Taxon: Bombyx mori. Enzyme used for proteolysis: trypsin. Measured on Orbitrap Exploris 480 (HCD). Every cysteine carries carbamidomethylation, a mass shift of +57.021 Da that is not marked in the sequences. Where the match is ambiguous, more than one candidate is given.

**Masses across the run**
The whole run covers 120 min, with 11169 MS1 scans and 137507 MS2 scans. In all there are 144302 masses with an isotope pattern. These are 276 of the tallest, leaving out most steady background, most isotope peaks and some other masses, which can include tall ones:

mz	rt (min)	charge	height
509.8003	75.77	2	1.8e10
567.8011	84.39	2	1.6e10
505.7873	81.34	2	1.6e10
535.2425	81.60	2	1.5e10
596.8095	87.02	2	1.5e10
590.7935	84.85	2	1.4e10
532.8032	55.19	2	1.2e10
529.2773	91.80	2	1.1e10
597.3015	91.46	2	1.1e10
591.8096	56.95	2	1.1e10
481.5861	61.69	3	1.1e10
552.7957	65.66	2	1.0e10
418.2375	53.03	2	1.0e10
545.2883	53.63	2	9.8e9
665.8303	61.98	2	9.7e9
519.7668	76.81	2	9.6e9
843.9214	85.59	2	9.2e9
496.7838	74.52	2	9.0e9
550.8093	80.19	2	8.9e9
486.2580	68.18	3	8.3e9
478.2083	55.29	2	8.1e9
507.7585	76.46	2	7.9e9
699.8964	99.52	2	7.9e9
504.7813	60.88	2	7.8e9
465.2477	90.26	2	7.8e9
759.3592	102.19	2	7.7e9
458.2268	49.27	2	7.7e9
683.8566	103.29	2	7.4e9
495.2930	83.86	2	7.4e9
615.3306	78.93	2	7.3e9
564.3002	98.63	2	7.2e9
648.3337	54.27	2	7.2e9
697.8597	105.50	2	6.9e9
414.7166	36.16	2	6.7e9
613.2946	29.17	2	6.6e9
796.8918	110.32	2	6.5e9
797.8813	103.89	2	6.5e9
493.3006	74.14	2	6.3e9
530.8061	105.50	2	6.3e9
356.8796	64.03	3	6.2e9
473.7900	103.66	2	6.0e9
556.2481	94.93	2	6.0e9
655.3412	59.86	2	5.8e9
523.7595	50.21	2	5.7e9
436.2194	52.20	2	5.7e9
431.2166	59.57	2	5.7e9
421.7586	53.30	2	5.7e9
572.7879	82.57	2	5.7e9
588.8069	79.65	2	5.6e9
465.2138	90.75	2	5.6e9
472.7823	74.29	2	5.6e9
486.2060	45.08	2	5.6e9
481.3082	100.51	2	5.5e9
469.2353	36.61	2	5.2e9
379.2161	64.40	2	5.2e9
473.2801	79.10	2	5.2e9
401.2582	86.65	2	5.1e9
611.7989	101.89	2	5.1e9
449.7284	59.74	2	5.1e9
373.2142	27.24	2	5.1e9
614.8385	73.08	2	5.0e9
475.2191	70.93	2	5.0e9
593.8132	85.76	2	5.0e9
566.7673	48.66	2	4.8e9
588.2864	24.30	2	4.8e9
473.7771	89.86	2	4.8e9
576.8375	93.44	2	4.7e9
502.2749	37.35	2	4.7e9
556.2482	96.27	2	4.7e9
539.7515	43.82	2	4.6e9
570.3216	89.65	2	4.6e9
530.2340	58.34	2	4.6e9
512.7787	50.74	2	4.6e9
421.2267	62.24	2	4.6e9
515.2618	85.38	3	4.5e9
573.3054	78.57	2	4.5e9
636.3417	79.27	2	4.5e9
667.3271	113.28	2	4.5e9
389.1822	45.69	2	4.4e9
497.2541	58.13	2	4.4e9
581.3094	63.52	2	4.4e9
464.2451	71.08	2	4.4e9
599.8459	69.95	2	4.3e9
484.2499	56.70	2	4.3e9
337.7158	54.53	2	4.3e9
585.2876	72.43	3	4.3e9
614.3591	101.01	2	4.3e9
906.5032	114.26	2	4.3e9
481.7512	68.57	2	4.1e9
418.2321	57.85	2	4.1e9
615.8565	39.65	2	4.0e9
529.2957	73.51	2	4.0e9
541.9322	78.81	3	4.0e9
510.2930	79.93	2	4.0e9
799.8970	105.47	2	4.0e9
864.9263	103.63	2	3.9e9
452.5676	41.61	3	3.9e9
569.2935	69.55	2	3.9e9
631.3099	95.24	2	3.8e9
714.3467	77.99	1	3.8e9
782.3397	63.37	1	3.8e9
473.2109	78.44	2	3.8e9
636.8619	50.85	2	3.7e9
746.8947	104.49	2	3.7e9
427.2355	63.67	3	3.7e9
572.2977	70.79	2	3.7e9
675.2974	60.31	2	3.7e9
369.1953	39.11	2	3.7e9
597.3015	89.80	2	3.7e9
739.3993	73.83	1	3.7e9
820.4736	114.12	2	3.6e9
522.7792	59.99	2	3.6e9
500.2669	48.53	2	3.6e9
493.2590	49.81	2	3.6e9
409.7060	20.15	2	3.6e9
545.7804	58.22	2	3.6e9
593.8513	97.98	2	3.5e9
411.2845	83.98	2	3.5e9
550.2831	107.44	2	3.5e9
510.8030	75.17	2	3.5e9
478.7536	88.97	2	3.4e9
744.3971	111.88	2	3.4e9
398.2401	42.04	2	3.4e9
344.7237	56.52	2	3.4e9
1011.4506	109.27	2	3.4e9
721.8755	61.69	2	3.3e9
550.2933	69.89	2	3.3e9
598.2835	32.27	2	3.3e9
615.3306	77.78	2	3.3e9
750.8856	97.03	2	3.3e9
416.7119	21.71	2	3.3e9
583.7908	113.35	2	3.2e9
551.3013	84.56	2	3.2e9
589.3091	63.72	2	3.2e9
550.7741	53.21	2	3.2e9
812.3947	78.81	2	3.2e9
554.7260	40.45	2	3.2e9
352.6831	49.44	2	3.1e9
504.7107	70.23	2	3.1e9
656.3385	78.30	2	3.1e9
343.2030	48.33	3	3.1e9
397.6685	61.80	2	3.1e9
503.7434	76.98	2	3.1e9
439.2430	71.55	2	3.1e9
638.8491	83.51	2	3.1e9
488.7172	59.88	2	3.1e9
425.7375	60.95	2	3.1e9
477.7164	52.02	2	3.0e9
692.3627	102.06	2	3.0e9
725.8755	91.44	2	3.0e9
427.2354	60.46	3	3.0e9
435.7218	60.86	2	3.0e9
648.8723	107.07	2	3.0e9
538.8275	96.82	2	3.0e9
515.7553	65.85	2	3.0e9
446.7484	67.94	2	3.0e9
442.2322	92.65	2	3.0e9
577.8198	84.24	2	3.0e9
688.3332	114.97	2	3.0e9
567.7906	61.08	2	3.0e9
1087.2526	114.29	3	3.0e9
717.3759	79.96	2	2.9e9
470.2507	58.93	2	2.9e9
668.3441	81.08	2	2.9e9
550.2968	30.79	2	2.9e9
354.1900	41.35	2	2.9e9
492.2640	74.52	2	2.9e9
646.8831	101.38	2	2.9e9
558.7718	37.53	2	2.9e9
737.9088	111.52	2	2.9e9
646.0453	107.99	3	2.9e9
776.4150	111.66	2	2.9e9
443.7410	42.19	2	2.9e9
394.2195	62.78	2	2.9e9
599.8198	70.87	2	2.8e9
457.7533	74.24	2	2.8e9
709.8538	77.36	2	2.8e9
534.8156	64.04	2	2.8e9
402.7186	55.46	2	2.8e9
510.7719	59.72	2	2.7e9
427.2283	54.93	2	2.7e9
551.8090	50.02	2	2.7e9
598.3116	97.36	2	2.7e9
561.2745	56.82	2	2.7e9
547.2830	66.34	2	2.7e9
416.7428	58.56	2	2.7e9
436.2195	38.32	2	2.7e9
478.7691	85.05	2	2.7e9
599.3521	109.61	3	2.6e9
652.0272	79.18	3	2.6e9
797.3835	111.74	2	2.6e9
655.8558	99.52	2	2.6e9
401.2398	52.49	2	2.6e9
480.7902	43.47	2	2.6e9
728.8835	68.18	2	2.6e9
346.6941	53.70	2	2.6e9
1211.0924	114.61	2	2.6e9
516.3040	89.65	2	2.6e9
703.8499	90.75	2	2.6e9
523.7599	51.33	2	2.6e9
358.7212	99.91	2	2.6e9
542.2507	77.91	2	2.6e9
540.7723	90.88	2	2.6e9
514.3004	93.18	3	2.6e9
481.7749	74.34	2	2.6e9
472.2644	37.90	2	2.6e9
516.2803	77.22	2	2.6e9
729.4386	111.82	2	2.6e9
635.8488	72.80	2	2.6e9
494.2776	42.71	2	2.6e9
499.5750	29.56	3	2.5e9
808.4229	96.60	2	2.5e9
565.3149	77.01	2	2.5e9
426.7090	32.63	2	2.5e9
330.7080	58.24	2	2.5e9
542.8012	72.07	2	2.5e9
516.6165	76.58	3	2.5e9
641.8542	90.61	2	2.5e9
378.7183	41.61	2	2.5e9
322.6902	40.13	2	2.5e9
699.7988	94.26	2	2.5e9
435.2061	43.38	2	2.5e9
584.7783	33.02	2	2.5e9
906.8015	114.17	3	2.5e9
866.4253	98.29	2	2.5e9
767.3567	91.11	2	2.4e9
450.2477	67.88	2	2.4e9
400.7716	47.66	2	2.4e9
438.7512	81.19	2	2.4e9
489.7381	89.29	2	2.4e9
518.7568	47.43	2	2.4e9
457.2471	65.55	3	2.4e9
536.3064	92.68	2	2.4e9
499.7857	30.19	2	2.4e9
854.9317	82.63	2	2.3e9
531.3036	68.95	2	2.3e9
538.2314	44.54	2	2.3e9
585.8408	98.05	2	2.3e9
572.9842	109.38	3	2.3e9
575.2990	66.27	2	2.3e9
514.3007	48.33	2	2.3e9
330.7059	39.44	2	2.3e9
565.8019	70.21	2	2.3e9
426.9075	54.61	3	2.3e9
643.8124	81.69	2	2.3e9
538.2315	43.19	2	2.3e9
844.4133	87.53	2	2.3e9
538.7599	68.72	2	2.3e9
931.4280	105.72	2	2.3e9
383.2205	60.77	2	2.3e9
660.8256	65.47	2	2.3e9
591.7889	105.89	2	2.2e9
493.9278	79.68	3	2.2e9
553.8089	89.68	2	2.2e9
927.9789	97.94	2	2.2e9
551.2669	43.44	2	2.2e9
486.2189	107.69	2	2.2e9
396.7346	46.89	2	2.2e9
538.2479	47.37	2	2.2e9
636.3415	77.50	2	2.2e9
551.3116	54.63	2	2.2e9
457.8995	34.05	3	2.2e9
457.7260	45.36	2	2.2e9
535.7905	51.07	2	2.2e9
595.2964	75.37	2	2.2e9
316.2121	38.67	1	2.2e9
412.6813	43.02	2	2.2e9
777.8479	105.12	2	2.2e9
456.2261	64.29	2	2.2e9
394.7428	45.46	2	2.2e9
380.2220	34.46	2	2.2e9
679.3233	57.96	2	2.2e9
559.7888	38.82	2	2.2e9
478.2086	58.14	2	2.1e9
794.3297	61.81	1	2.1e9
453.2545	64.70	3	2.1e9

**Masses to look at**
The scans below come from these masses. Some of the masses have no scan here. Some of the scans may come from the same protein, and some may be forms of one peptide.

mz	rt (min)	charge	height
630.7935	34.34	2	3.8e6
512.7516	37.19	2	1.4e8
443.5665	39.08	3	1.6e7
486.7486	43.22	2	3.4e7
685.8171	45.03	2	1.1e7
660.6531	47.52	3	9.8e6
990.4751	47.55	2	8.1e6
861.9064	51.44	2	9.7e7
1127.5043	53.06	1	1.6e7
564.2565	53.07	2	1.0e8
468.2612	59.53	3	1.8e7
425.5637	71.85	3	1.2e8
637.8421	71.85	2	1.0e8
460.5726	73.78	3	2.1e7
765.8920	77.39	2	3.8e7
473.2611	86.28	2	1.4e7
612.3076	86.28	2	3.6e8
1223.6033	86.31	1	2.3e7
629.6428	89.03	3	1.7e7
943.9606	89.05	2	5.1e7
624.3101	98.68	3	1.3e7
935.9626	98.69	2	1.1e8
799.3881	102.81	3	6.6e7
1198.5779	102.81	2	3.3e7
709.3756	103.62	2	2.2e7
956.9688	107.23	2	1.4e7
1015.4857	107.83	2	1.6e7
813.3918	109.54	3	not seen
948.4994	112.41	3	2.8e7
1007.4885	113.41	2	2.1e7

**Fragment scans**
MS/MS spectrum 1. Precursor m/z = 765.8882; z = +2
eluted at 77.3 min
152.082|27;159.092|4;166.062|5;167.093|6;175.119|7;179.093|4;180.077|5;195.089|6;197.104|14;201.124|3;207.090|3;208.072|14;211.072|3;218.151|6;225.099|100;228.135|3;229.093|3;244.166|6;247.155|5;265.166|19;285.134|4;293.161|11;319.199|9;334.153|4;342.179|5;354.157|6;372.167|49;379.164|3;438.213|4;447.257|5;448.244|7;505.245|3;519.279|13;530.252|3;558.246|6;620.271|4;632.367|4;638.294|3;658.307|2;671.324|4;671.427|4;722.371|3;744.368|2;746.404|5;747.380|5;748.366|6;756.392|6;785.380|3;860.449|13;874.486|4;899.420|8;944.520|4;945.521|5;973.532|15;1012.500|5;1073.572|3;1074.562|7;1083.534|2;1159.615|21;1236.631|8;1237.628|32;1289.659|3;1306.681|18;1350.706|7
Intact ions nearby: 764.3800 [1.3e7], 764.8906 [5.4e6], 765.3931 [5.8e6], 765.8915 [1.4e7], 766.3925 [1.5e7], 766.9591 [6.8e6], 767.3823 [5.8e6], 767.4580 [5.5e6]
Peak identities: y2 218.151; y3 319.199; y4 448.244; y5 519.279; y6 632.367; y7 746.404; y8 860.449; y9 973.532; y10 1159.615; y11 1306.681; y12++ 722.371; b2 225.099; b3 372.167; b4 558.246; b5 671.324; b6 785.380; b7 899.420; b8 1012.500; b9 1083.534; y2-NH3 201.124; y11-NH3 1289.659; b2-H2O 207.090; b3-H2O 354.157; a2 197.104; a4 530.252; internal LN 228.135; internal NN 229.093; internal HF 285.134; internal FW 334.153; internal LNN 342.179; immonium W 159.092
Best candidate: SHFWLNNIAETAK
Reliability: secure
Other contenders: none close
Source protein: Bleomycin hydrolase (A0A8R2AIQ6)

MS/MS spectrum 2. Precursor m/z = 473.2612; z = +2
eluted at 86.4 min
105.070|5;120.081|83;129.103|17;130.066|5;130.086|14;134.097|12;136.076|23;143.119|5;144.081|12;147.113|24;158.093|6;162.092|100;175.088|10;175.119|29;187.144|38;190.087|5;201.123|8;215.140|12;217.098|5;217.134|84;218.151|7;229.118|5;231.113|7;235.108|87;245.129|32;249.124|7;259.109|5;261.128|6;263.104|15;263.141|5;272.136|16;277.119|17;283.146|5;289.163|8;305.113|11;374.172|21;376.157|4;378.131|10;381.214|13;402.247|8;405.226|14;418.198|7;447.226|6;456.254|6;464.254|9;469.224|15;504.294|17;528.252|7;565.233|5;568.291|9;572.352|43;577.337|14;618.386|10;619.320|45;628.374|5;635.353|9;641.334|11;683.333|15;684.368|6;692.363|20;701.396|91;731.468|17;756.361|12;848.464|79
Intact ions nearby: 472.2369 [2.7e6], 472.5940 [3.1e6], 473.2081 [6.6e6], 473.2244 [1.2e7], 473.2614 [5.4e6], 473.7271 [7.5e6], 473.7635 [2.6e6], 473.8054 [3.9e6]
Peak identities: y1 175.119; y2 289.163; y3 402.247; y5 572.352; y6 701.396; y7 848.464; b2 245.129; b3 374.172; y1-NH3 158.093; y2-NH3 272.136; y4-NH3 456.254; y6-NH3 684.368; a2 217.134; precursor-H2O++ 464.254; internal EV-CO 201.123; internal EV 229.118; internal FE-CO 249.124; internal FE-H2O 259.109; internal FE 277.119; internal FEVA 447.226; immonium F 120.081
Best candidate: PFEVAINR
Reliability: secure
Other contenders: none close
Source protein: Bleomycin hydrolase (A0A8R2AIQ6)

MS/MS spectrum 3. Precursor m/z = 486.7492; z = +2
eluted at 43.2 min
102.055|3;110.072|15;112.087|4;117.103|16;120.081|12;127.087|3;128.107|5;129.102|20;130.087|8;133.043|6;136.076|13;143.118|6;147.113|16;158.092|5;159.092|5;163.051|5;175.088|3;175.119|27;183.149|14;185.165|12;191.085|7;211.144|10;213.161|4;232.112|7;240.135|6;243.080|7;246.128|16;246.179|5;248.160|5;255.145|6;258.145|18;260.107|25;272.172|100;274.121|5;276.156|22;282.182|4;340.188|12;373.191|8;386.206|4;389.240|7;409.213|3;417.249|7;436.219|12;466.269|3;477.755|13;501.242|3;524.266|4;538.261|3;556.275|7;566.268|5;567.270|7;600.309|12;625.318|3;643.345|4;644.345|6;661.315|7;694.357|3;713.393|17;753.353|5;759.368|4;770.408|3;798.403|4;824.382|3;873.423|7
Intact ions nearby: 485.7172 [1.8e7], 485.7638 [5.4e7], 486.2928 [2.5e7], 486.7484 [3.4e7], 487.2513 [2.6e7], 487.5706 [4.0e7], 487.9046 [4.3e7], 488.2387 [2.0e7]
Peak identities: y1 175.119; y2 272.172; y4 501.242; y5 600.309; y6 713.393; y7 873.423; b2 260.107; b3 373.191; y1-NH3 158.092; y2-NH3 255.145; a2 232.112; immonium R-NH3 112.087; immonium C(cam) 133.043
Best candidate: VCIVNDPR
Reliability: probable
Other contenders: none close
Source protein: Bleomycin hydrolase (A0A8R2AIQ6)

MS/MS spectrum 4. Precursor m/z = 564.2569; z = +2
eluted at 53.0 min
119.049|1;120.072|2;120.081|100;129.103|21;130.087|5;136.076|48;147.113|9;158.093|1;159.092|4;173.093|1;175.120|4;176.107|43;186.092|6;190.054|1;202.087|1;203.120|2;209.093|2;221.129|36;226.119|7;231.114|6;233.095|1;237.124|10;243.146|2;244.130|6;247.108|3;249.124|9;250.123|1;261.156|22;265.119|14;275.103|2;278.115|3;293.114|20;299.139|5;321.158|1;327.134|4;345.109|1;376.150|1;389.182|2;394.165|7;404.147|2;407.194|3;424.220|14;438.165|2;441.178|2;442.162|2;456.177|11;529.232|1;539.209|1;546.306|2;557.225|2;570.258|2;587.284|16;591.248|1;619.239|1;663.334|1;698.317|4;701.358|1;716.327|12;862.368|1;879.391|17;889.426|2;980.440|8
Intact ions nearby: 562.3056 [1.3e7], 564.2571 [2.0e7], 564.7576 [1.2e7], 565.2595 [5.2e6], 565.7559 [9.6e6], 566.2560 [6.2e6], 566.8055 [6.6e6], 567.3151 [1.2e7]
Peak identities: y1 147.113; y2 261.156; y3 424.220; y4 587.284; y5 716.327; y6 879.391; y7 980.440; b2 249.124; y1-H2O 129.103; y1-NH3 130.087; y2-H2O 243.146; y2-NH3 244.130; y3-NH3 407.194; y4-NH3 570.258; y5-H2O 698.317; y6-NH3 862.368; b2-H2O 231.114; a2 221.129; internal TY-CO 237.124; internal TY-H2O 247.108; internal TY 265.119; internal YE-H2O 275.103; internal YN 278.115; internal YE 293.114; internal YY-CO 299.139; internal YY 327.134; internal TYE-H2O 376.150; internal TYE 394.165; internal YEY-H2O 438.165; internal YYN 441.178; internal YEY 456.177; internal TYEY 557.225; internal YEYY 619.239; immonium F 120.081; immonium Y 136.076
Best candidate: FTYEYYNK
Reliability: secure
Other contenders: none close
Source protein: Bleomycin hydrolase (A0A8R2AIQ6)

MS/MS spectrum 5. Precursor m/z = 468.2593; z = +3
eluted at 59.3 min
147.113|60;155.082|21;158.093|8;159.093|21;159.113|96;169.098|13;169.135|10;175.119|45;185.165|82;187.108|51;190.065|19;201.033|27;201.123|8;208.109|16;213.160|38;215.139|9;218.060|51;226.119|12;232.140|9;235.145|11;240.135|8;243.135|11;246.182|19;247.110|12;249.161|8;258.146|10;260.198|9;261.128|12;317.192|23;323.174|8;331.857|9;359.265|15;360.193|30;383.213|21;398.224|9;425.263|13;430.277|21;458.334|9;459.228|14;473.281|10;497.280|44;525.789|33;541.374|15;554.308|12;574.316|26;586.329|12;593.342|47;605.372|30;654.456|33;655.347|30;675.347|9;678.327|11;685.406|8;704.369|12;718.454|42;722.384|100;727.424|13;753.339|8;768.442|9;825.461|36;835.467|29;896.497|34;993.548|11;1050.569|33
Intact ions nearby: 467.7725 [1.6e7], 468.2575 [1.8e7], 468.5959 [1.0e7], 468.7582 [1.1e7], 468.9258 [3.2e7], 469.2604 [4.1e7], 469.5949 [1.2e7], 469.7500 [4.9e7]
Peak identities: no ion series assigned
Best candidate: not identified
Part of the spectrum fits: SVAPGPAGLTEHLR/3 at m/z 468.93, with y1 175.119; b2 187.108; b3 258.146; y3 425.263; y4 554.308; y7 825.461; y8 896.497; y9 993.548; y10 1050.569

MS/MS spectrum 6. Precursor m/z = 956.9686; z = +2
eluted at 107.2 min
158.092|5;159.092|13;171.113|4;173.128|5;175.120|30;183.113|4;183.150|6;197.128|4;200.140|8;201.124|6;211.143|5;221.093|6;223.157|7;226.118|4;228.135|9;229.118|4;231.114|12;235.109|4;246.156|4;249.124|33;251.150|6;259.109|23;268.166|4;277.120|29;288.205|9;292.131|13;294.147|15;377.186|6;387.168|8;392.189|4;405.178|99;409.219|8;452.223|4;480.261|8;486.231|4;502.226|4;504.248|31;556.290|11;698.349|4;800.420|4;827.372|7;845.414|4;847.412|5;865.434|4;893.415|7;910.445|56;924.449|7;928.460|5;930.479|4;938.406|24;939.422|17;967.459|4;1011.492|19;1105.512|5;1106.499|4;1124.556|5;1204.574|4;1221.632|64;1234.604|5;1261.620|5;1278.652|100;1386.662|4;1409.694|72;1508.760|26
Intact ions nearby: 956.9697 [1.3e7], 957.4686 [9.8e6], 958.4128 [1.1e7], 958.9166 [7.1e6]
Peak identities: y1 175.120; y2 246.156; y3 409.219; y4 556.290; y7 910.445; y8 1011.492; y10 1221.632; y11 1278.652; y12 1409.694; y13 1508.760; b2 277.120; b3 405.178; b4 504.248; y1-NH3 158.092; y7-NH3 893.415; y11-NH3 1261.620; b2-H2O 259.109; b3-H2O 387.168; a2 249.124; a3 377.186; internal PL-CO 183.150; internal QV-CO 200.140; internal PL 211.143; internal PQ 226.118; internal QV 228.135; internal YA 235.109; internal GPL 268.166; internal YQ 292.131
Best candidate: [Acetyl]-AYQVMGPLTPQEFYAR
Reliability: favoured
Other contenders: none close
Source protein: Bleomycin hydrolase (A0A8R2AIQ6), if the peptide is right

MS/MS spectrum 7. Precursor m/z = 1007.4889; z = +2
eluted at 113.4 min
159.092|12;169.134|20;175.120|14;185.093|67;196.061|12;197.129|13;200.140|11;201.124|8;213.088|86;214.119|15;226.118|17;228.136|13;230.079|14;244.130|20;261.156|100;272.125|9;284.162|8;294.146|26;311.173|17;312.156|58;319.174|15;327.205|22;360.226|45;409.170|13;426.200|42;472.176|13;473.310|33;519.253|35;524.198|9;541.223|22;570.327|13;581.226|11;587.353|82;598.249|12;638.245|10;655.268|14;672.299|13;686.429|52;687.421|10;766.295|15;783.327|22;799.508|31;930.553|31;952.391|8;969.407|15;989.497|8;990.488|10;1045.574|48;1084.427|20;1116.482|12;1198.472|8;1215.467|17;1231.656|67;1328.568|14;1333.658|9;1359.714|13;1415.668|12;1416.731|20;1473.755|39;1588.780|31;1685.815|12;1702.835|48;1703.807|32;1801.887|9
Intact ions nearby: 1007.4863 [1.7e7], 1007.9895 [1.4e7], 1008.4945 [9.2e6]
Peak identities: y2 261.156; y3 360.226; y4 473.310; y5 587.353; y6 686.429; y7 799.508; y8 930.553; y9 1045.574; y10 1231.656; y11 1359.714; y12 1416.731; y13 1473.755; y14 1588.780; y15 1702.835; y16 1801.887; b2 213.088; b3 312.156; b4 426.200; b5 541.223; b6 598.249; b7 655.268; b8 783.327; b9 969.407; b10 1084.427; b11 1215.467; b12 1328.568; y2-NH3 244.130; y5-NH3 570.327; y15-NH3 1685.815; b3-H2O 294.146; b4-NH3 409.170; b5-NH3 524.198; b6-NH3 581.226; b7-NH3 638.245; b8-NH3 766.295; b9-NH3 952.391; a2 185.093; a3 284.162; internal PV-CO 169.134; internal PV 197.129; internal NL-CO 200.140; internal VN 214.119; internal NL 228.136; internal ND 230.079; internal PVN 311.173; internal LVN 327.205; immonium W 159.092
Best candidate: DPVNDGGQWDMLVNLVNK
Reliability: secure
Other contenders: none close
Source protein: Bleomycin hydrolase (A0A8R2AIQ6)

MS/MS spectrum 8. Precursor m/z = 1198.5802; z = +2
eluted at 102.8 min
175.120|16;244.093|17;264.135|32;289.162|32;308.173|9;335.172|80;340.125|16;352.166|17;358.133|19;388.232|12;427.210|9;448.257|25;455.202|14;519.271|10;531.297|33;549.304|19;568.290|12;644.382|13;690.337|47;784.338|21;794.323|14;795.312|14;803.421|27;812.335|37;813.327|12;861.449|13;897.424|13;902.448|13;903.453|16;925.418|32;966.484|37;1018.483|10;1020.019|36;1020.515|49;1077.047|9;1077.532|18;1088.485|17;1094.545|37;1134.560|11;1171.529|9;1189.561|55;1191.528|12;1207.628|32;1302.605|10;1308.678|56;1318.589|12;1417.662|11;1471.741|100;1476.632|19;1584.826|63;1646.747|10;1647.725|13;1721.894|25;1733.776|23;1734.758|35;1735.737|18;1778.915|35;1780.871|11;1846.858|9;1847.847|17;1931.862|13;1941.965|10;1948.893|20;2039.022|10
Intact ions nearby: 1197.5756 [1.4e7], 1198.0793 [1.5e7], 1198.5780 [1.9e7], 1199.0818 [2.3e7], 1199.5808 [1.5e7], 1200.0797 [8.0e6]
Peak identities: y1 175.120; y3 289.162; y4 388.232; y5 519.271; y7 690.337; y8 803.421; y9 966.484; y10 1094.545; y11 1207.628; y12 1308.678; y13 1471.741; y14 1584.826; y15 1721.894; y15++ 861.449; y16 1778.915; y17 1941.965; y18 2039.022; y18++ 1020.019; y19++ 1077.047; b2 244.093; b3 358.133; b7 812.335; b8 925.418; b9 1088.485; b11 1302.605; b3-H2O 340.125; b7-H2O 794.323; b7-NH3 795.312; b10-H2O 1171.529; a7 784.338; a8 897.424; internal GHL 308.173; internal PYGH 455.202; internal PYGHL 568.290; y18++ M+1 1020.515
Best candidate: ENNPYGHLYTLQYLGNMVGGR
Reliability: secure
Other contenders: none close
Source protein: Bleomycin hydrolase (A0A8R2AIQ6)

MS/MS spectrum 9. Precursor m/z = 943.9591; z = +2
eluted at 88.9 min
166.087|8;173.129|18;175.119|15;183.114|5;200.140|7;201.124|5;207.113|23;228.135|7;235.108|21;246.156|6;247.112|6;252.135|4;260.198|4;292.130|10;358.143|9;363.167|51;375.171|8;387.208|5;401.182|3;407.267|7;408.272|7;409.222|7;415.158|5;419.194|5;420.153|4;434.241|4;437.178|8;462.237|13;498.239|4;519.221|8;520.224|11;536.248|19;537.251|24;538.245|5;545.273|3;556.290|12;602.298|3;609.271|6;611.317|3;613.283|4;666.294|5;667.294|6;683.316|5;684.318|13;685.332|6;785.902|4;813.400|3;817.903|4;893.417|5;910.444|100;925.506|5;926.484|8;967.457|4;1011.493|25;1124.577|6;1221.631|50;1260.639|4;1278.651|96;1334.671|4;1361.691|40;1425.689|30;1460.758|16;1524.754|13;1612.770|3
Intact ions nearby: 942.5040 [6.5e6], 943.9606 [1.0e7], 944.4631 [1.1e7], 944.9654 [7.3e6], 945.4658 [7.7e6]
Peak identities: y1 175.119; y2 246.156; y3 409.222; y4 556.290; y5 685.332; y7 910.444; y8 1011.493; y9 1124.577; y10 1221.631; y10++ 611.317; y11 1278.651; y12 1425.689; y13 1524.754; b2 235.108; b3 363.167; b4 462.237; b5 609.271; b6 666.294; y7-NH3 893.417; y11-H2O 1260.639; y12-CH4SO 1361.691; y13-CH4SO 1460.758; y14-H2O++ 817.903; b5-CH4SO 545.273; b6-CH4SO 602.298; a2 207.113; a4 434.241; internal QV-CO 200.140; internal QV 228.135; internal VM[Oxidation] 247.112; internal YQ 292.130; internal QVM[Oxidation] 375.171
Best candidate: AYQVM[Oxidation]GPLTPQEFYAR
Reliability: secure
Other contenders: none close
Source protein: Bleomycin hydrolase (A0A8R2AIQ6)

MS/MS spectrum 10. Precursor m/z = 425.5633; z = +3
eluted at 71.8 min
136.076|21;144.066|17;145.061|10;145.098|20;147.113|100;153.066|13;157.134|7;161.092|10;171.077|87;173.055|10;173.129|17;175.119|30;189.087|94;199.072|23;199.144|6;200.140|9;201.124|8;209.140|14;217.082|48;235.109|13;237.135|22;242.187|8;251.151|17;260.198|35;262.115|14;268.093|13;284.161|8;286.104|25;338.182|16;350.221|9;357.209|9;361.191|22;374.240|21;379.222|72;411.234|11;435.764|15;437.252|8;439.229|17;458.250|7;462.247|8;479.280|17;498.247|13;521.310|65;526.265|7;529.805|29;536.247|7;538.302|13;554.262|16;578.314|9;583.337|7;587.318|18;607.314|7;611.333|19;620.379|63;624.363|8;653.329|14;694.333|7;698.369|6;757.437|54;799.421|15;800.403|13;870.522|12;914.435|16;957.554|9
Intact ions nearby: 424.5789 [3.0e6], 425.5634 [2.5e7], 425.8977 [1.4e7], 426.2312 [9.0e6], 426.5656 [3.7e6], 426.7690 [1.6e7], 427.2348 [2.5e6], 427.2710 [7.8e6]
Peak identities: y1 147.113; y2 260.198; y3 374.240; y4 521.310; y5 620.379; y6 757.437; y6++ 379.222; y7 870.522; y7++ 435.764; y8 957.554; y8++ 479.280; y9++ 529.805; y10++ 587.318; b2 217.082; y2-H2O 242.187; y10-H2O++ 578.314; b2-H2O 199.072; a2 189.087; internal SL-CO 173.129; internal SL 201.124; internal HV-CO 209.140; internal HV 237.135; internal LH 251.151; internal SLH 338.182; internal LHV 350.221; internal SLHV 437.252; internal TSLH 439.229; internal HVFN 498.247
Best candidate: TDTSLHVFNLK
Reliability: secure
Other contenders: none close
Source protein: Bleomycin hydrolase (A0A8R2AIQ6)

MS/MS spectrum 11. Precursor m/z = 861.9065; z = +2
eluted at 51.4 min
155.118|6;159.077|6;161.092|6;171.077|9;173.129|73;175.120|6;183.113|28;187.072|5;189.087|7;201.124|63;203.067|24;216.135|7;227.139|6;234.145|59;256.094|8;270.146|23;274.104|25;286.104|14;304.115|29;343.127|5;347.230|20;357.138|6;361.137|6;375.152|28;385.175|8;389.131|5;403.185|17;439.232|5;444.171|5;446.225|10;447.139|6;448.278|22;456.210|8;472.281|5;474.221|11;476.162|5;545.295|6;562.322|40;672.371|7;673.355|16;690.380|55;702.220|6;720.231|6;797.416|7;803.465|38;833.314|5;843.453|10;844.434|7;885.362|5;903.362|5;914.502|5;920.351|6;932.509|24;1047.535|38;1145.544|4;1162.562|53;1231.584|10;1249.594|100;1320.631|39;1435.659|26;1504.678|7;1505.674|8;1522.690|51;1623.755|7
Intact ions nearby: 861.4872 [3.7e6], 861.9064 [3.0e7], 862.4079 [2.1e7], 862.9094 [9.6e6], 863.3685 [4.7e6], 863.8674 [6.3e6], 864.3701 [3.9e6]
Peak identities: y2 234.145; y3 347.230; y4 448.278; y5 562.322; y6 690.380; y7 803.465; y8 932.509; y9 1047.535; y10 1162.562; y11 1249.594; y12 1320.631; y13 1435.659; y14 1522.690; b2 201.124; b4 403.185; b5 474.221; b9 920.351; y2-H2O 216.135; y5-NH3 545.295; y6-H2O 672.371; y6-NH3 673.355; y8-H2O 914.502; y10-NH3 1145.544; y11-H2O 1231.584; y14-H2O 1504.678; y14-NH3 1505.674; b2-H2O 183.113; b3-H2O 270.146; b4-H2O 385.175; b5-H2O 456.210; a2 173.129; a5 446.225; internal AS 159.077; internal TS-CO 161.092; internal TS-H2O 171.077; internal DA 187.072; internal TS 189.087; internal SD 203.067; internal SDA-H2O 256.094; internal SDA 274.104; internal TSD-H2O 286.104; internal TSD 304.115; internal SDAS 361.137; internal TSDA 375.152; internal DASD 389.131; internal SDDE 447.139
Best candidate: VTSDASDDEIQNTISK
Reliability: secure
Other contenders: none close
Source protein: Bleomycin hydrolase (A0A8R2AIQ6)

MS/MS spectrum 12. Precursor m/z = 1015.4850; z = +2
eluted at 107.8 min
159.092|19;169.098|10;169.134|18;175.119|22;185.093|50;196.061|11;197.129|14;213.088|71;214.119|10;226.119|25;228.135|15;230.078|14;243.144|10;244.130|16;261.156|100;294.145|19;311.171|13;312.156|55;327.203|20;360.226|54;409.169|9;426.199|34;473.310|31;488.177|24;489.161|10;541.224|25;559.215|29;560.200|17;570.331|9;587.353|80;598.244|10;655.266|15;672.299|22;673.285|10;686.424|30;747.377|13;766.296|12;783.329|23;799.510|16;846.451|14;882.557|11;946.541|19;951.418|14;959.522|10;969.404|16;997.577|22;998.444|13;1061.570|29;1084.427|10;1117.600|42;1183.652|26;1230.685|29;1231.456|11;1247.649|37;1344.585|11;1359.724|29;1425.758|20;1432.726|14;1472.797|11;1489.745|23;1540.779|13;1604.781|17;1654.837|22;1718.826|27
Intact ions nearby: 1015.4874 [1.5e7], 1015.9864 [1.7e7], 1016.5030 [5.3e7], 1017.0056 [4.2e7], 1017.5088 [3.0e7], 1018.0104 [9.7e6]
Against scan 7, the neutral mass is about 15.99 Da heavier. Recurring here: scan 7's b9, b10, y2, y3, y4, y5, y6 and y7. Moved by the same mass: scan 7's b11 to 1231.456, y8 to 946.541, y9 to 1061.570, y10 to 1247.649, y12 to 1432.726.
Peak identities: y2 261.156; y3 360.226; y4 473.310; y5 587.353; y6 686.424; y7 799.510; y8 946.541; y9 1061.570; y10 1247.649; y12 1432.726; y13 1489.745; y14 1604.781; y15 1718.826; b2 213.088; b3 312.156; b4 426.199; b5 541.224; b6 598.244; b7 655.266; b8 783.329; b9 969.404; b10 1084.427; b11 1231.456; y2-H2O 243.144; y2-NH3 244.130; y5-NH3 570.331; y10-CH4SO 1183.652; y13-CH4SO 1425.758; y14-CH4SO 1540.779; b3-H2O 294.145; b4-NH3 409.169; b8-NH3 766.296; a2 185.093; internal PV-CO 169.134; internal PV 197.129; internal VN 214.119; internal NL 228.135; internal ND 230.078; internal PVN 311.171; internal LVN 327.203; immonium W 159.092
Best candidate: DPVNDGGQWDM[Oxidation]LVNLVNK
Reliability: secure
Other contenders: none close
Source protein: Bleomycin hydrolase (A0A8R2AIQ6)

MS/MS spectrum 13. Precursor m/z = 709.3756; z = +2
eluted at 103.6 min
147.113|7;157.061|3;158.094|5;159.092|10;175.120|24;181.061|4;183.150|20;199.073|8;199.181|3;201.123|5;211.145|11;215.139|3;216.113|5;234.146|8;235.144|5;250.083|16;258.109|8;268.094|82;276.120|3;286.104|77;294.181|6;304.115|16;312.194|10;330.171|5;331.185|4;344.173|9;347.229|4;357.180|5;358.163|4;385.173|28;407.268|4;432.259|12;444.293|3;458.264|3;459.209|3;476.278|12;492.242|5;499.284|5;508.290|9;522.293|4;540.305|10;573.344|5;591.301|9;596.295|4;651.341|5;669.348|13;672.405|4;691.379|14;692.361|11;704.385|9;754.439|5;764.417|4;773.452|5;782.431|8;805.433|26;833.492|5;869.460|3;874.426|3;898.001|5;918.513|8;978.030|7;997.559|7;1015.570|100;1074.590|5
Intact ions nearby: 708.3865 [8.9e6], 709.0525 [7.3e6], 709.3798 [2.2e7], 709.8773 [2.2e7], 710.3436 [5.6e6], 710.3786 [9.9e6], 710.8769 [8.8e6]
Peak identities: y1 147.113; y2 234.146; y3 347.229; y4 476.278; y5 591.301; y6 704.385; y7 805.433; y8 918.513; y9 1015.570; y9++ 508.290; b3 304.115; y4-H2O 458.264; y9-H2O 997.559; y9-H2O++ 499.284; b2-H2O 199.073; b3-H2O 286.104; b4-H2O 385.173; a3 276.120; internal PL-CO 183.150; internal LS 201.123; internal PL 211.145; internal LT 215.139; internal PLT-H2O 294.181; internal PLT 312.194; internal LDE 358.163; internal TLDE 459.209; internal PLTLD 540.305; internal PLTLDE 669.348
Best candidate: [Acetyl]-SSSVPLTLDELSK
Reliability: secure
Other contenders: none close
Source protein: Bleomycin hydrolase (A0A8R2AIQ6)

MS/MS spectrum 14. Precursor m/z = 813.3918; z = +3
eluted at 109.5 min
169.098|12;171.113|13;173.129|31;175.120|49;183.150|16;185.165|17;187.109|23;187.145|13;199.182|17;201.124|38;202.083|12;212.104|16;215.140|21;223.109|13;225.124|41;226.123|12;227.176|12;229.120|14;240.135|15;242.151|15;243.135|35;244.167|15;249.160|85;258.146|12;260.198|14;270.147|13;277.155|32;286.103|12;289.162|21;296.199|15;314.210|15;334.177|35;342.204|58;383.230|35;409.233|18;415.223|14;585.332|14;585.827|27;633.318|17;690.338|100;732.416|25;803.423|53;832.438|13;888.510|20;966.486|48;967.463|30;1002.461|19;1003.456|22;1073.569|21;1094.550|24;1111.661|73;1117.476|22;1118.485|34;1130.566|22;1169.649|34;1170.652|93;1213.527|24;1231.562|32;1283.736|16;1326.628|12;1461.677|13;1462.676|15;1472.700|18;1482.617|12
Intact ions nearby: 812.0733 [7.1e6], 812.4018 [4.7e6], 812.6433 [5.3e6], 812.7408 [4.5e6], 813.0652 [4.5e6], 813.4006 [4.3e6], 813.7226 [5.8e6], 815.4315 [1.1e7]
Peak identities: y1 175.120; y3 289.162; y6 633.318; y7 690.338; y8 803.423; y9 966.486; y10 1094.550; b2 286.103; b10 1231.562; b12 1472.700; b10-H2O 1213.527; b11-H2O 1326.628; internal YLG 334.177
Best candidate: [Acetyl]-ENNPYGHLYTLQYLGNMVGGR
Reliability: outside chance
Other contenders: none close
Source protein: Bleomycin hydrolase (A0A8R2AIQ6), if the peptide is right

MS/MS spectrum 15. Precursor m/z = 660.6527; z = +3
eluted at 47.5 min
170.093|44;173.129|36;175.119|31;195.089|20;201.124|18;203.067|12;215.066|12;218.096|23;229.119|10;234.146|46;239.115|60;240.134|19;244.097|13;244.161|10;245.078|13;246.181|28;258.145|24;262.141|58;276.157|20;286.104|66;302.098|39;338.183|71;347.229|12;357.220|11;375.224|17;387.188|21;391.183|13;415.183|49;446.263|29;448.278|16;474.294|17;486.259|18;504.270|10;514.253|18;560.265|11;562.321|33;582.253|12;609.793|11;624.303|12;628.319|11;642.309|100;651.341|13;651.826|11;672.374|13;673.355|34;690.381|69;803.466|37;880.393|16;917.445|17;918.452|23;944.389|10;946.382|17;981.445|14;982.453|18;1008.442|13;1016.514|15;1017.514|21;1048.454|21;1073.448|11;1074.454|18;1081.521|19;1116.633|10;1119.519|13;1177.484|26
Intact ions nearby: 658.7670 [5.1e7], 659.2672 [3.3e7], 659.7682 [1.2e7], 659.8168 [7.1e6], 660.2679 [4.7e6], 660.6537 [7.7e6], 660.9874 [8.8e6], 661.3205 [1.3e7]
Relative to scan 11, this peptide measures about 257.14 Da heavier. Recurring here: scan 11's y2, y3, y4, y5, y6 and y7. Moved by the same mass: scan 11's b9 to 1177.484 (b11 here).
Peak identities: y2 234.146; y3 347.229; y4 448.278; y5 562.321; y6 690.381; y7 803.466; b2 258.145; b10 1048.454; b11 1177.484; y6-H2O 672.374; y6-NH3 673.355; y17-NH3++ 917.445; b2-H2O 240.134; b6-H2O 642.309
Best candidate: EKVTSDASDDEIQNTISK
Reliability: secure
Other contenders: none close
Source protein: Bleomycin hydrolase (A0A8R2AIQ6)

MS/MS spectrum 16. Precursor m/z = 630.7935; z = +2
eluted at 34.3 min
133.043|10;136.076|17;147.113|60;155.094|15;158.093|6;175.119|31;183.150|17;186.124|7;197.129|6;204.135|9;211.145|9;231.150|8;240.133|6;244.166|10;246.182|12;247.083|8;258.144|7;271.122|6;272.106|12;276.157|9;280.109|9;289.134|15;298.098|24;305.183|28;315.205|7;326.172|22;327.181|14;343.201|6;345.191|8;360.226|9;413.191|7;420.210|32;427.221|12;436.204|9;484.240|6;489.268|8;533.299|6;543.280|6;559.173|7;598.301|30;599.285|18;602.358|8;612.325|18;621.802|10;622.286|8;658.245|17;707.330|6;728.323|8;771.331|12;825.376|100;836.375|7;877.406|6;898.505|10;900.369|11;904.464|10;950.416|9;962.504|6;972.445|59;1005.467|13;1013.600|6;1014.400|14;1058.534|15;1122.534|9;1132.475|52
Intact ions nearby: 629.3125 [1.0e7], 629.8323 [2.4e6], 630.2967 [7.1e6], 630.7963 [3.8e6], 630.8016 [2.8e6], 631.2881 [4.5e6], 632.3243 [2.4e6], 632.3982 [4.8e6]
Peak identities: y1 175.119; y5 599.285; y6 728.323; y7 825.376; y7++ 413.191; y8 972.445; y9 1132.475; b2 289.134; b3 436.204; y1-NH3 158.093; b2-H2O 271.122; b2-NH3 272.106; immonium C(cam) 133.043; immonium Y 136.076
Best candidate: KCFPESYSSR
Reliability: probable
Other contenders: none close
Source protein: Bleomycin hydrolase (A0A8R2AIQ6)
Apparently also in the isolation window: HCNM[Oxidation]VLENVK/2 at m/z 630.30, with y1 147.113; y2 246.182; b2 298.098; y3 360.226; y4 489.268; b4 559.173; b5 658.245; b6 771.331; b7 900.369; y8 962.504; y9 1122.534

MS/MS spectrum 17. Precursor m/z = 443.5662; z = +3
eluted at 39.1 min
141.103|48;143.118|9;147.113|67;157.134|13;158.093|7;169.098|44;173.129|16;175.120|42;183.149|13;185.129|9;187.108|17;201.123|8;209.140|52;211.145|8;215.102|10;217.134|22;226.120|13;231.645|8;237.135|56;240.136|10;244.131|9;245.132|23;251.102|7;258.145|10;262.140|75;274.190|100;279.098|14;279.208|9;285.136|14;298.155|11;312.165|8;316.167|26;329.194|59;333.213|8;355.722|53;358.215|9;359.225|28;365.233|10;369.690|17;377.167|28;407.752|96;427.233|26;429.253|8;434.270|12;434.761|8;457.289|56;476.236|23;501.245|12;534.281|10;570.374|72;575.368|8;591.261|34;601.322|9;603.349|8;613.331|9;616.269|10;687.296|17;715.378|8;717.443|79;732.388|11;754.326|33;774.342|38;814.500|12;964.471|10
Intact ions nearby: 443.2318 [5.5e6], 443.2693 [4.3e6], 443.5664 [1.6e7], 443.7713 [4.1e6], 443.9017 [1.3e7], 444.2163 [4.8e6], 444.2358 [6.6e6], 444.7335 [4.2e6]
Peak identities: y1 147.113; y2 262.140; y3 377.167; y4 476.236; y5 591.261; y6 754.326; y8 964.471; b2 237.135; b3 365.233; b4++ 231.645; b5 575.368; b7++ 427.233; b9++ 534.281; y2-H2O 244.131; a2 209.140
Best candidate: HVKPLYDVDDK
Reliability: secure
Other contenders: none close
Source protein: Bleomycin hydrolase (A0A8R2AIQ6)
Apparently also in the isolation window: APFLKPGR/2 at m/z 443.27, with b2 169.098; y1 175.120; b3 316.167; y3 329.194; b4 429.253; y4 457.289; y5 570.374; y6 717.443; y7 814.500

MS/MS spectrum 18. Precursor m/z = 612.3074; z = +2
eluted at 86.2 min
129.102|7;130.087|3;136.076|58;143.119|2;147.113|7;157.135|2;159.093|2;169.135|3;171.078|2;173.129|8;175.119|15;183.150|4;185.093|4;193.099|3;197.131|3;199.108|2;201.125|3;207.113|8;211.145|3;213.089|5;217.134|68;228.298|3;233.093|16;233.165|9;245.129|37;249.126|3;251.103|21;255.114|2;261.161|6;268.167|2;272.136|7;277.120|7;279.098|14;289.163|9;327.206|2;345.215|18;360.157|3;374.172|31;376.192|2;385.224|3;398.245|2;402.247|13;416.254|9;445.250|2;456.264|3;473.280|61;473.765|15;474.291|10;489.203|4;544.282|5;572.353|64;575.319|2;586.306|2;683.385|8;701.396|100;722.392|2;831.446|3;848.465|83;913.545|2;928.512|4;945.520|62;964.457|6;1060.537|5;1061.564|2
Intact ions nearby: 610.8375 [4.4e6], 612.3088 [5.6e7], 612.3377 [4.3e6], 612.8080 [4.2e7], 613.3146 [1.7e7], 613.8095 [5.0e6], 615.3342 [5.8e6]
Relative to scan 2, this peptide measures about 278.09 Da heavier. The two peak together, so the shorter may have broken off the longer in the ion source. Recurring here: that scan's y1, y2, y3, y5, y6 and y7.
Peak identities: y1 175.119; y2 289.163; y3 402.247; y4 473.280; y5 572.353; y6 701.396; y7 848.465; y8 945.520; y9 1060.537; b2 279.098; y2-NH3 272.136; y3-NH3 385.224; y6-H2O 683.385; a2 251.103; internal DP-CO 185.093; internal DP 213.089; internal PF-CO 217.134; internal PF 245.129; internal FE-CO 249.126; internal FE 277.120; internal DPF 360.157; internal PFE 374.172; internal DPFE 489.203; internal PFEVA 544.282; immonium Y 136.076
Best candidate: YDPFEVAINR
Reliability: secure
Other contenders: none close
Source protein: Bleomycin hydrolase (A0A8R2AIQ6)

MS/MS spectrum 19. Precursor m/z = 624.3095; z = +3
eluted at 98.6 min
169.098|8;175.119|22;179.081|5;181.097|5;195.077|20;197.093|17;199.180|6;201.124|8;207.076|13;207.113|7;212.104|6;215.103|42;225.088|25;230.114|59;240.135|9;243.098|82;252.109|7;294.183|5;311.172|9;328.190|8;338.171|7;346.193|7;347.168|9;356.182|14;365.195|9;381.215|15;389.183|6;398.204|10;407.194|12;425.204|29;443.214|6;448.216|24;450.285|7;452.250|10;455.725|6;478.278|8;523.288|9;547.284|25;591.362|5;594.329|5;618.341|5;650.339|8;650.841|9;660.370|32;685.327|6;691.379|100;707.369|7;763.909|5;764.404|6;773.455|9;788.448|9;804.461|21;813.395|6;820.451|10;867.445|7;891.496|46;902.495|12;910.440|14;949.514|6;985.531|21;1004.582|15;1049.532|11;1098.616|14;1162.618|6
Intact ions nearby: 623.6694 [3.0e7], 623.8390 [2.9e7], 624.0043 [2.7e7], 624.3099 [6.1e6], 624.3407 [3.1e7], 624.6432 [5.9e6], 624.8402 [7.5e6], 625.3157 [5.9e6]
Relative to scan 9, this peptide measures about 16.00 Da lighter. Shared peaks include that scan's y1, y5 and y7.
Peak identities: y1 175.119; y5 685.327; y6 813.395; y6++ 407.194; y7 910.440; y7++ 455.725; a2 207.113
Best candidate: AYQVMGPLTPQEFYAR
Reliability: probable
Other contenders: none close
Source protein: Bleomycin hydrolase (A0A8R2AIQ6)
Apparently also in the isolation window: TQILNHLM[Oxidation]EILVTGDR/3 at m/z 623.67, with b2 230.114; y3 347.168; y4 448.216; y5 547.284; y6 660.370; y7 773.455; y8 902.495; y9 1049.532; y10 1162.618

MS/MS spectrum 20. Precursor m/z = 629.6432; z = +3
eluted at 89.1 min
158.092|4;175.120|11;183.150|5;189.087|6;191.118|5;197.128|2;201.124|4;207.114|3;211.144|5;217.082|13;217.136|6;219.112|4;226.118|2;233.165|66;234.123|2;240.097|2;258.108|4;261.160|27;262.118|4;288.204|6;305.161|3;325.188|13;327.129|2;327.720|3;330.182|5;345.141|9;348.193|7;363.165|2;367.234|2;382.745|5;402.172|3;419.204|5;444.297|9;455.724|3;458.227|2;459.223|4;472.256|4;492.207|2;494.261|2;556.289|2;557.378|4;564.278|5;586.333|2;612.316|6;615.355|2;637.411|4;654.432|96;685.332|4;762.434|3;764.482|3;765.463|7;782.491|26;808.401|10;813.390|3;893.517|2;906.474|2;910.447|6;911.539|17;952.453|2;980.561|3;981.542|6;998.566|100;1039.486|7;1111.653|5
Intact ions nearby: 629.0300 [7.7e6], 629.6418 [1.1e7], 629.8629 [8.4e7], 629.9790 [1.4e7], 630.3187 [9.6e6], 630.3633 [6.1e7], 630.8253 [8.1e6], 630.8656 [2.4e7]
Same neutral mass as scan 9, at another charge and at about the same time. The peaks in common include scan 9's b3, y1, y4, y5 and y7.
Peak identities: y1 175.120; y4 556.289; y5 685.332; y6 813.390; y7 910.447; y7++ 455.724; b3 363.165; y1-NH3 158.092; a2 207.114
Best candidate: AYQVM[Oxidation]GPLTPQEFYAR
Reliability: probable
Other contenders: none close
Source protein: Bleomycin hydrolase (A0A8R2AIQ6)
Apparently also in the isolation window: FLSEQPLGVLR/2 at m/z 629.86, with b2 261.160; y2 288.204; b3 348.193; y4 444.297; y5 557.378; y6 654.432; y7 782.491; y9 998.566; y10 1111.653

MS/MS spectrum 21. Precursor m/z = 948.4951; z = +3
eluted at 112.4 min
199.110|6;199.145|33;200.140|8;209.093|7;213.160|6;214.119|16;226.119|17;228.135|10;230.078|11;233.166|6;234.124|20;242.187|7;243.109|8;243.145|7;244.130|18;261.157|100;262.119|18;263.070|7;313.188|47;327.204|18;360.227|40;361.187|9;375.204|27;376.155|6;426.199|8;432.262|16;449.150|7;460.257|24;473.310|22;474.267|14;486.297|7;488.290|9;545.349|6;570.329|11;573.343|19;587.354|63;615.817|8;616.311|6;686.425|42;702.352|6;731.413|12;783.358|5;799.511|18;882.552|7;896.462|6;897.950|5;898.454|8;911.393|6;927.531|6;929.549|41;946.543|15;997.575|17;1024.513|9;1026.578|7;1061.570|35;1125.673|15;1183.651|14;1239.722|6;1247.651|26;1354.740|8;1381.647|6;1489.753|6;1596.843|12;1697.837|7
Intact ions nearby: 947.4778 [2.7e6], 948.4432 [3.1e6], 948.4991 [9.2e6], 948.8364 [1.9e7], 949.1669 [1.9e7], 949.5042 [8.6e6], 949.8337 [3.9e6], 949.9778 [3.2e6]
Against scan 12, this peptide measures about 813.51 Da heavier. Shared peaks include that scan's y3, y4, y5, y7, y8, y9, y10 and y13. Moved by the same mass: scan 12's b3 to 1125.673 (b10 here), b4 to 1239.722 (b11 here), b5 to 1354.740 (b12 here), b8 to 1596.843 (b15 here).
Peak identities: y2 261.157; y3 360.227; y4 473.310; y5 587.354; y7 799.511; y8 946.543; y9 1061.570; y10 1247.651; y13 1489.753; b2 199.145; b3 313.188; b4 460.257; b5 573.343; b6 686.425; b8 929.549; b10 1125.673; b11 1239.722; b12 1354.740; b15 1596.843; y2-H2O 243.145; y2-NH3 244.130; y5-NH3 570.329; y9-CH4SO 997.575; y10-CH4SO 1183.651; y10-NH3++ 615.817; a4 432.262; a5 545.349; internal NL-CO 200.140; internal LV 213.160; internal VN 214.119; internal NL 228.135; internal ND 230.078; internal NF-CO 234.124; internal LK 242.187; internal GGQ 243.109; internal NF 262.119; internal DM[Oxidation] 263.070; internal LVN 327.204; internal VNF 361.187; internal NFL 375.204; internal DM[Oxidation]L 376.155; internal DPVN 426.199; internal WDM[Oxidation] 449.150; internal NFLL 488.290
Best candidate: VVNFLLKDPVNDGGQWDM[Oxidation]LVNLVNK
Reliability: secure
Other contenders: none close
Source protein: Bleomycin hydrolase (A0A8R2AIQ6)

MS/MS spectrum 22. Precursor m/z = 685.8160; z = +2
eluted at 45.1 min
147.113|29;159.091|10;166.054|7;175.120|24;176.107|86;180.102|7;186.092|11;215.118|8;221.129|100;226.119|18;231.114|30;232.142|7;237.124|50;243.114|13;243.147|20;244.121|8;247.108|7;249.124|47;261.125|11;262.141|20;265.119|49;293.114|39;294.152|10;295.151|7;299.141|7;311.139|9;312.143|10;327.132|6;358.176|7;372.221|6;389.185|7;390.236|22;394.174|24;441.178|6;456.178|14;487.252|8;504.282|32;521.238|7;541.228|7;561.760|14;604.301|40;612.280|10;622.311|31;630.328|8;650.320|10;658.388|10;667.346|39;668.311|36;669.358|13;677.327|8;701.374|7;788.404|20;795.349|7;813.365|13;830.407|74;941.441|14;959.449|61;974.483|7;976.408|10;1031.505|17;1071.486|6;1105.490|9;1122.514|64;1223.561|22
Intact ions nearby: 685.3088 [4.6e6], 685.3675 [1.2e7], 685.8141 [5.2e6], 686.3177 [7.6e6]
Relative to scan 4, the neutral mass is about 243.12 Da heavier. Recurring here: scan 4's b2 and y1. Shifted by that mass: scan 4's y2 to 504.282 (y4 here), y3 to 667.346 (y5 here), y4 to 830.407 (y6 here), y5 to 959.449 (y7 here), y6 to 1122.514 (y8 here).
Peak identities: y1 147.113; y2 262.141; y3 390.236; y4 504.282; y5 667.346; y6 830.407; y7 959.449; y8 1122.514; y8++ 561.760; y9 1223.561; y9++ 612.280; b2 249.124; b4 541.228; y4-NH3 487.252; y5-NH3 650.320; y7-H2O 941.441; y8-NH3 1105.490; b2-H2O 231.114; b3-H2O 394.174; a2 221.129; internal TY-CO 237.124; internal NK 243.147; internal TY-H2O 247.108; internal TY 265.119; internal YE 293.114; internal YY-CO 299.141; internal YY 327.132; internal YYN 441.178; internal YEY 456.178; internal YNKD 521.238
Best candidate: FTYEYYNKDK
Reliability: secure
Other contenders: none close
Source protein: Bleomycin hydrolase (A0A8R2AIQ6)

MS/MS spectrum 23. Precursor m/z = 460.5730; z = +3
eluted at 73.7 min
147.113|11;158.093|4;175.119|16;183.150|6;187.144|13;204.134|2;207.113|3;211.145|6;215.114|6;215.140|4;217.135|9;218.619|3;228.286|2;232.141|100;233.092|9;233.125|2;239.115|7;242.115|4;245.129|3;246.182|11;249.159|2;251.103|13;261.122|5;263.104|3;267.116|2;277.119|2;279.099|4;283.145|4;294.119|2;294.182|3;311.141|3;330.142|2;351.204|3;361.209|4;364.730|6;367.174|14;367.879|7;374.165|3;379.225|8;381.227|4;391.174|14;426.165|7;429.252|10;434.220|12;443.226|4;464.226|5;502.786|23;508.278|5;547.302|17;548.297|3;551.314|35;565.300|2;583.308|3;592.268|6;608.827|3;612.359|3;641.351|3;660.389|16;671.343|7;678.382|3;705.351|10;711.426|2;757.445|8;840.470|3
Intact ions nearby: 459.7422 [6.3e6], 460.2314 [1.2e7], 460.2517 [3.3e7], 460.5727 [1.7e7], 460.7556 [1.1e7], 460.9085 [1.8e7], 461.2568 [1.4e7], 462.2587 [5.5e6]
Peak identities: y1 175.119; y6++ 364.730; y7++ 429.252; y8++ 502.786; y9++ 551.314; y9+++ 367.879; y10++ 608.827; b2 279.099; y1-NH3 158.093; y5-NH3 612.359; y6-NH3 711.426; y7-NH3 840.470; a2 251.103
Best candidate: YDPFEVAINRR
Reliability: secure
Other contenders: none close
Source protein: Bleomycin hydrolase (A0A8R2AIQ6)
Apparently also in the isolation window: YPLIGAMR/2 at m/z 460.75, with b2 261.122; y4 434.220; y5 547.302; y6 660.389; y7 757.445

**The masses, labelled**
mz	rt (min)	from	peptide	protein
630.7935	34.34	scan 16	KCFPESYSSR	Bleomycin hydrolase (A0A8R2AIQ6)
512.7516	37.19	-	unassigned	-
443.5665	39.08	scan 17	HVKPLYDVDDK	Bleomycin hydrolase (A0A8R2AIQ6)
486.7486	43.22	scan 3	VCIVNDPR	Bleomycin hydrolase (A0A8R2AIQ6)
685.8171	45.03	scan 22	FTYEYYNKDK	Bleomycin hydrolase (A0A8R2AIQ6)
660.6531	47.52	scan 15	EKVTSDASDDEIQNTISK	Bleomycin hydrolase (A0A8R2AIQ6)
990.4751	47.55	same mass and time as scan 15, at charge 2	EKVTSDASDDEIQNTISK	Bleomycin hydrolase (A0A8R2AIQ6)
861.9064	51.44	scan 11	VTSDASDDEIQNTISK	Bleomycin hydrolase (A0A8R2AIQ6)
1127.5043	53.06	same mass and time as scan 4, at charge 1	FTYEYYNK	Bleomycin hydrolase (A0A8R2AIQ6)
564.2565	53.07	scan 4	FTYEYYNK	Bleomycin hydrolase (A0A8R2AIQ6)
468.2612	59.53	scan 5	unassigned	-
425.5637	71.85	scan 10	TDTSLHVFNLK	Bleomycin hydrolase (A0A8R2AIQ6)
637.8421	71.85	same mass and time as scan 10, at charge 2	TDTSLHVFNLK	Bleomycin hydrolase (A0A8R2AIQ6)
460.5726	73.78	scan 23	YDPFEVAINRR	Bleomycin hydrolase (A0A8R2AIQ6)
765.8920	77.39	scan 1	SHFWLNNIAETAK	Bleomycin hydrolase (A0A8R2AIQ6)
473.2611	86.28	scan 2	PFEVAINR	Bleomycin hydrolase (A0A8R2AIQ6)
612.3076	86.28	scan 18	YDPFEVAINR	Bleomycin hydrolase (A0A8R2AIQ6)
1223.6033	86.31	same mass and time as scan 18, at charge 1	YDPFEVAINR	Bleomycin hydrolase (A0A8R2AIQ6)
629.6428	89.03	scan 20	AYQVM[Oxidation]GPLTPQEFYAR	Bleomycin hydrolase (A0A8R2AIQ6)
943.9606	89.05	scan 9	AYQVM[Oxidation]GPLTPQEFYAR	Bleomycin hydrolase (A0A8R2AIQ6)
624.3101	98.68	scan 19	AYQVMGPLTPQEFYAR	Bleomycin hydrolase (A0A8R2AIQ6)
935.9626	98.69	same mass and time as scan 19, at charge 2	AYQVMGPLTPQEFYAR	Bleomycin hydrolase (A0A8R2AIQ6)
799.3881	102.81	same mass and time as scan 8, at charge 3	ENNPYGHLYTLQYLGNMVGGR	Bleomycin hydrolase (A0A8R2AIQ6)
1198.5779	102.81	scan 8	ENNPYGHLYTLQYLGNMVGGR	Bleomycin hydrolase (A0A8R2AIQ6)
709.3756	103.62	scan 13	[Acetyl]-SSSVPLTLDELSK	Bleomycin hydrolase (A0A8R2AIQ6)
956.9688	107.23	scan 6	[Acetyl]-AYQVMGPLTPQEFYAR (uncertain)	Bleomycin hydrolase (A0A8R2AIQ6), if the peptide is right
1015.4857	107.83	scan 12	DPVNDGGQWDM[Oxidation]LVNLVNK	Bleomycin hydrolase (A0A8R2AIQ6)
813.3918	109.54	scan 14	[Acetyl]-ENNPYGHLYTLQYLGNMVGGR (only a guess)	Bleomycin hydrolase (A0A8R2AIQ6), if the peptide is right
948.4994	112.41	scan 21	VVNFLLKDPVNDGGQWDM[Oxidation]LVNLVNK	Bleomycin hydrolase (A0A8R2AIQ6)
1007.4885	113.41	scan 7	DPVNDGGQWDMLVNLVNK	Bleomycin hydrolase (A0A8R2AIQ6)

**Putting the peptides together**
- Scans 1, 2, 3, 4, 7, 8, 9, 10, 11, 12, 13, 15, 16, 17, 18, 19, 20, 21, 22 and 23: 17 peptides of Bleomycin hydrolase (A0A8R2AIQ6). These scans cover residues 2-14, 35-45, 47-57, 112-124, 133-157, 164-173, 195-212 and 232-297 of its 461 residues. Scans 6 and 14 may belong here too.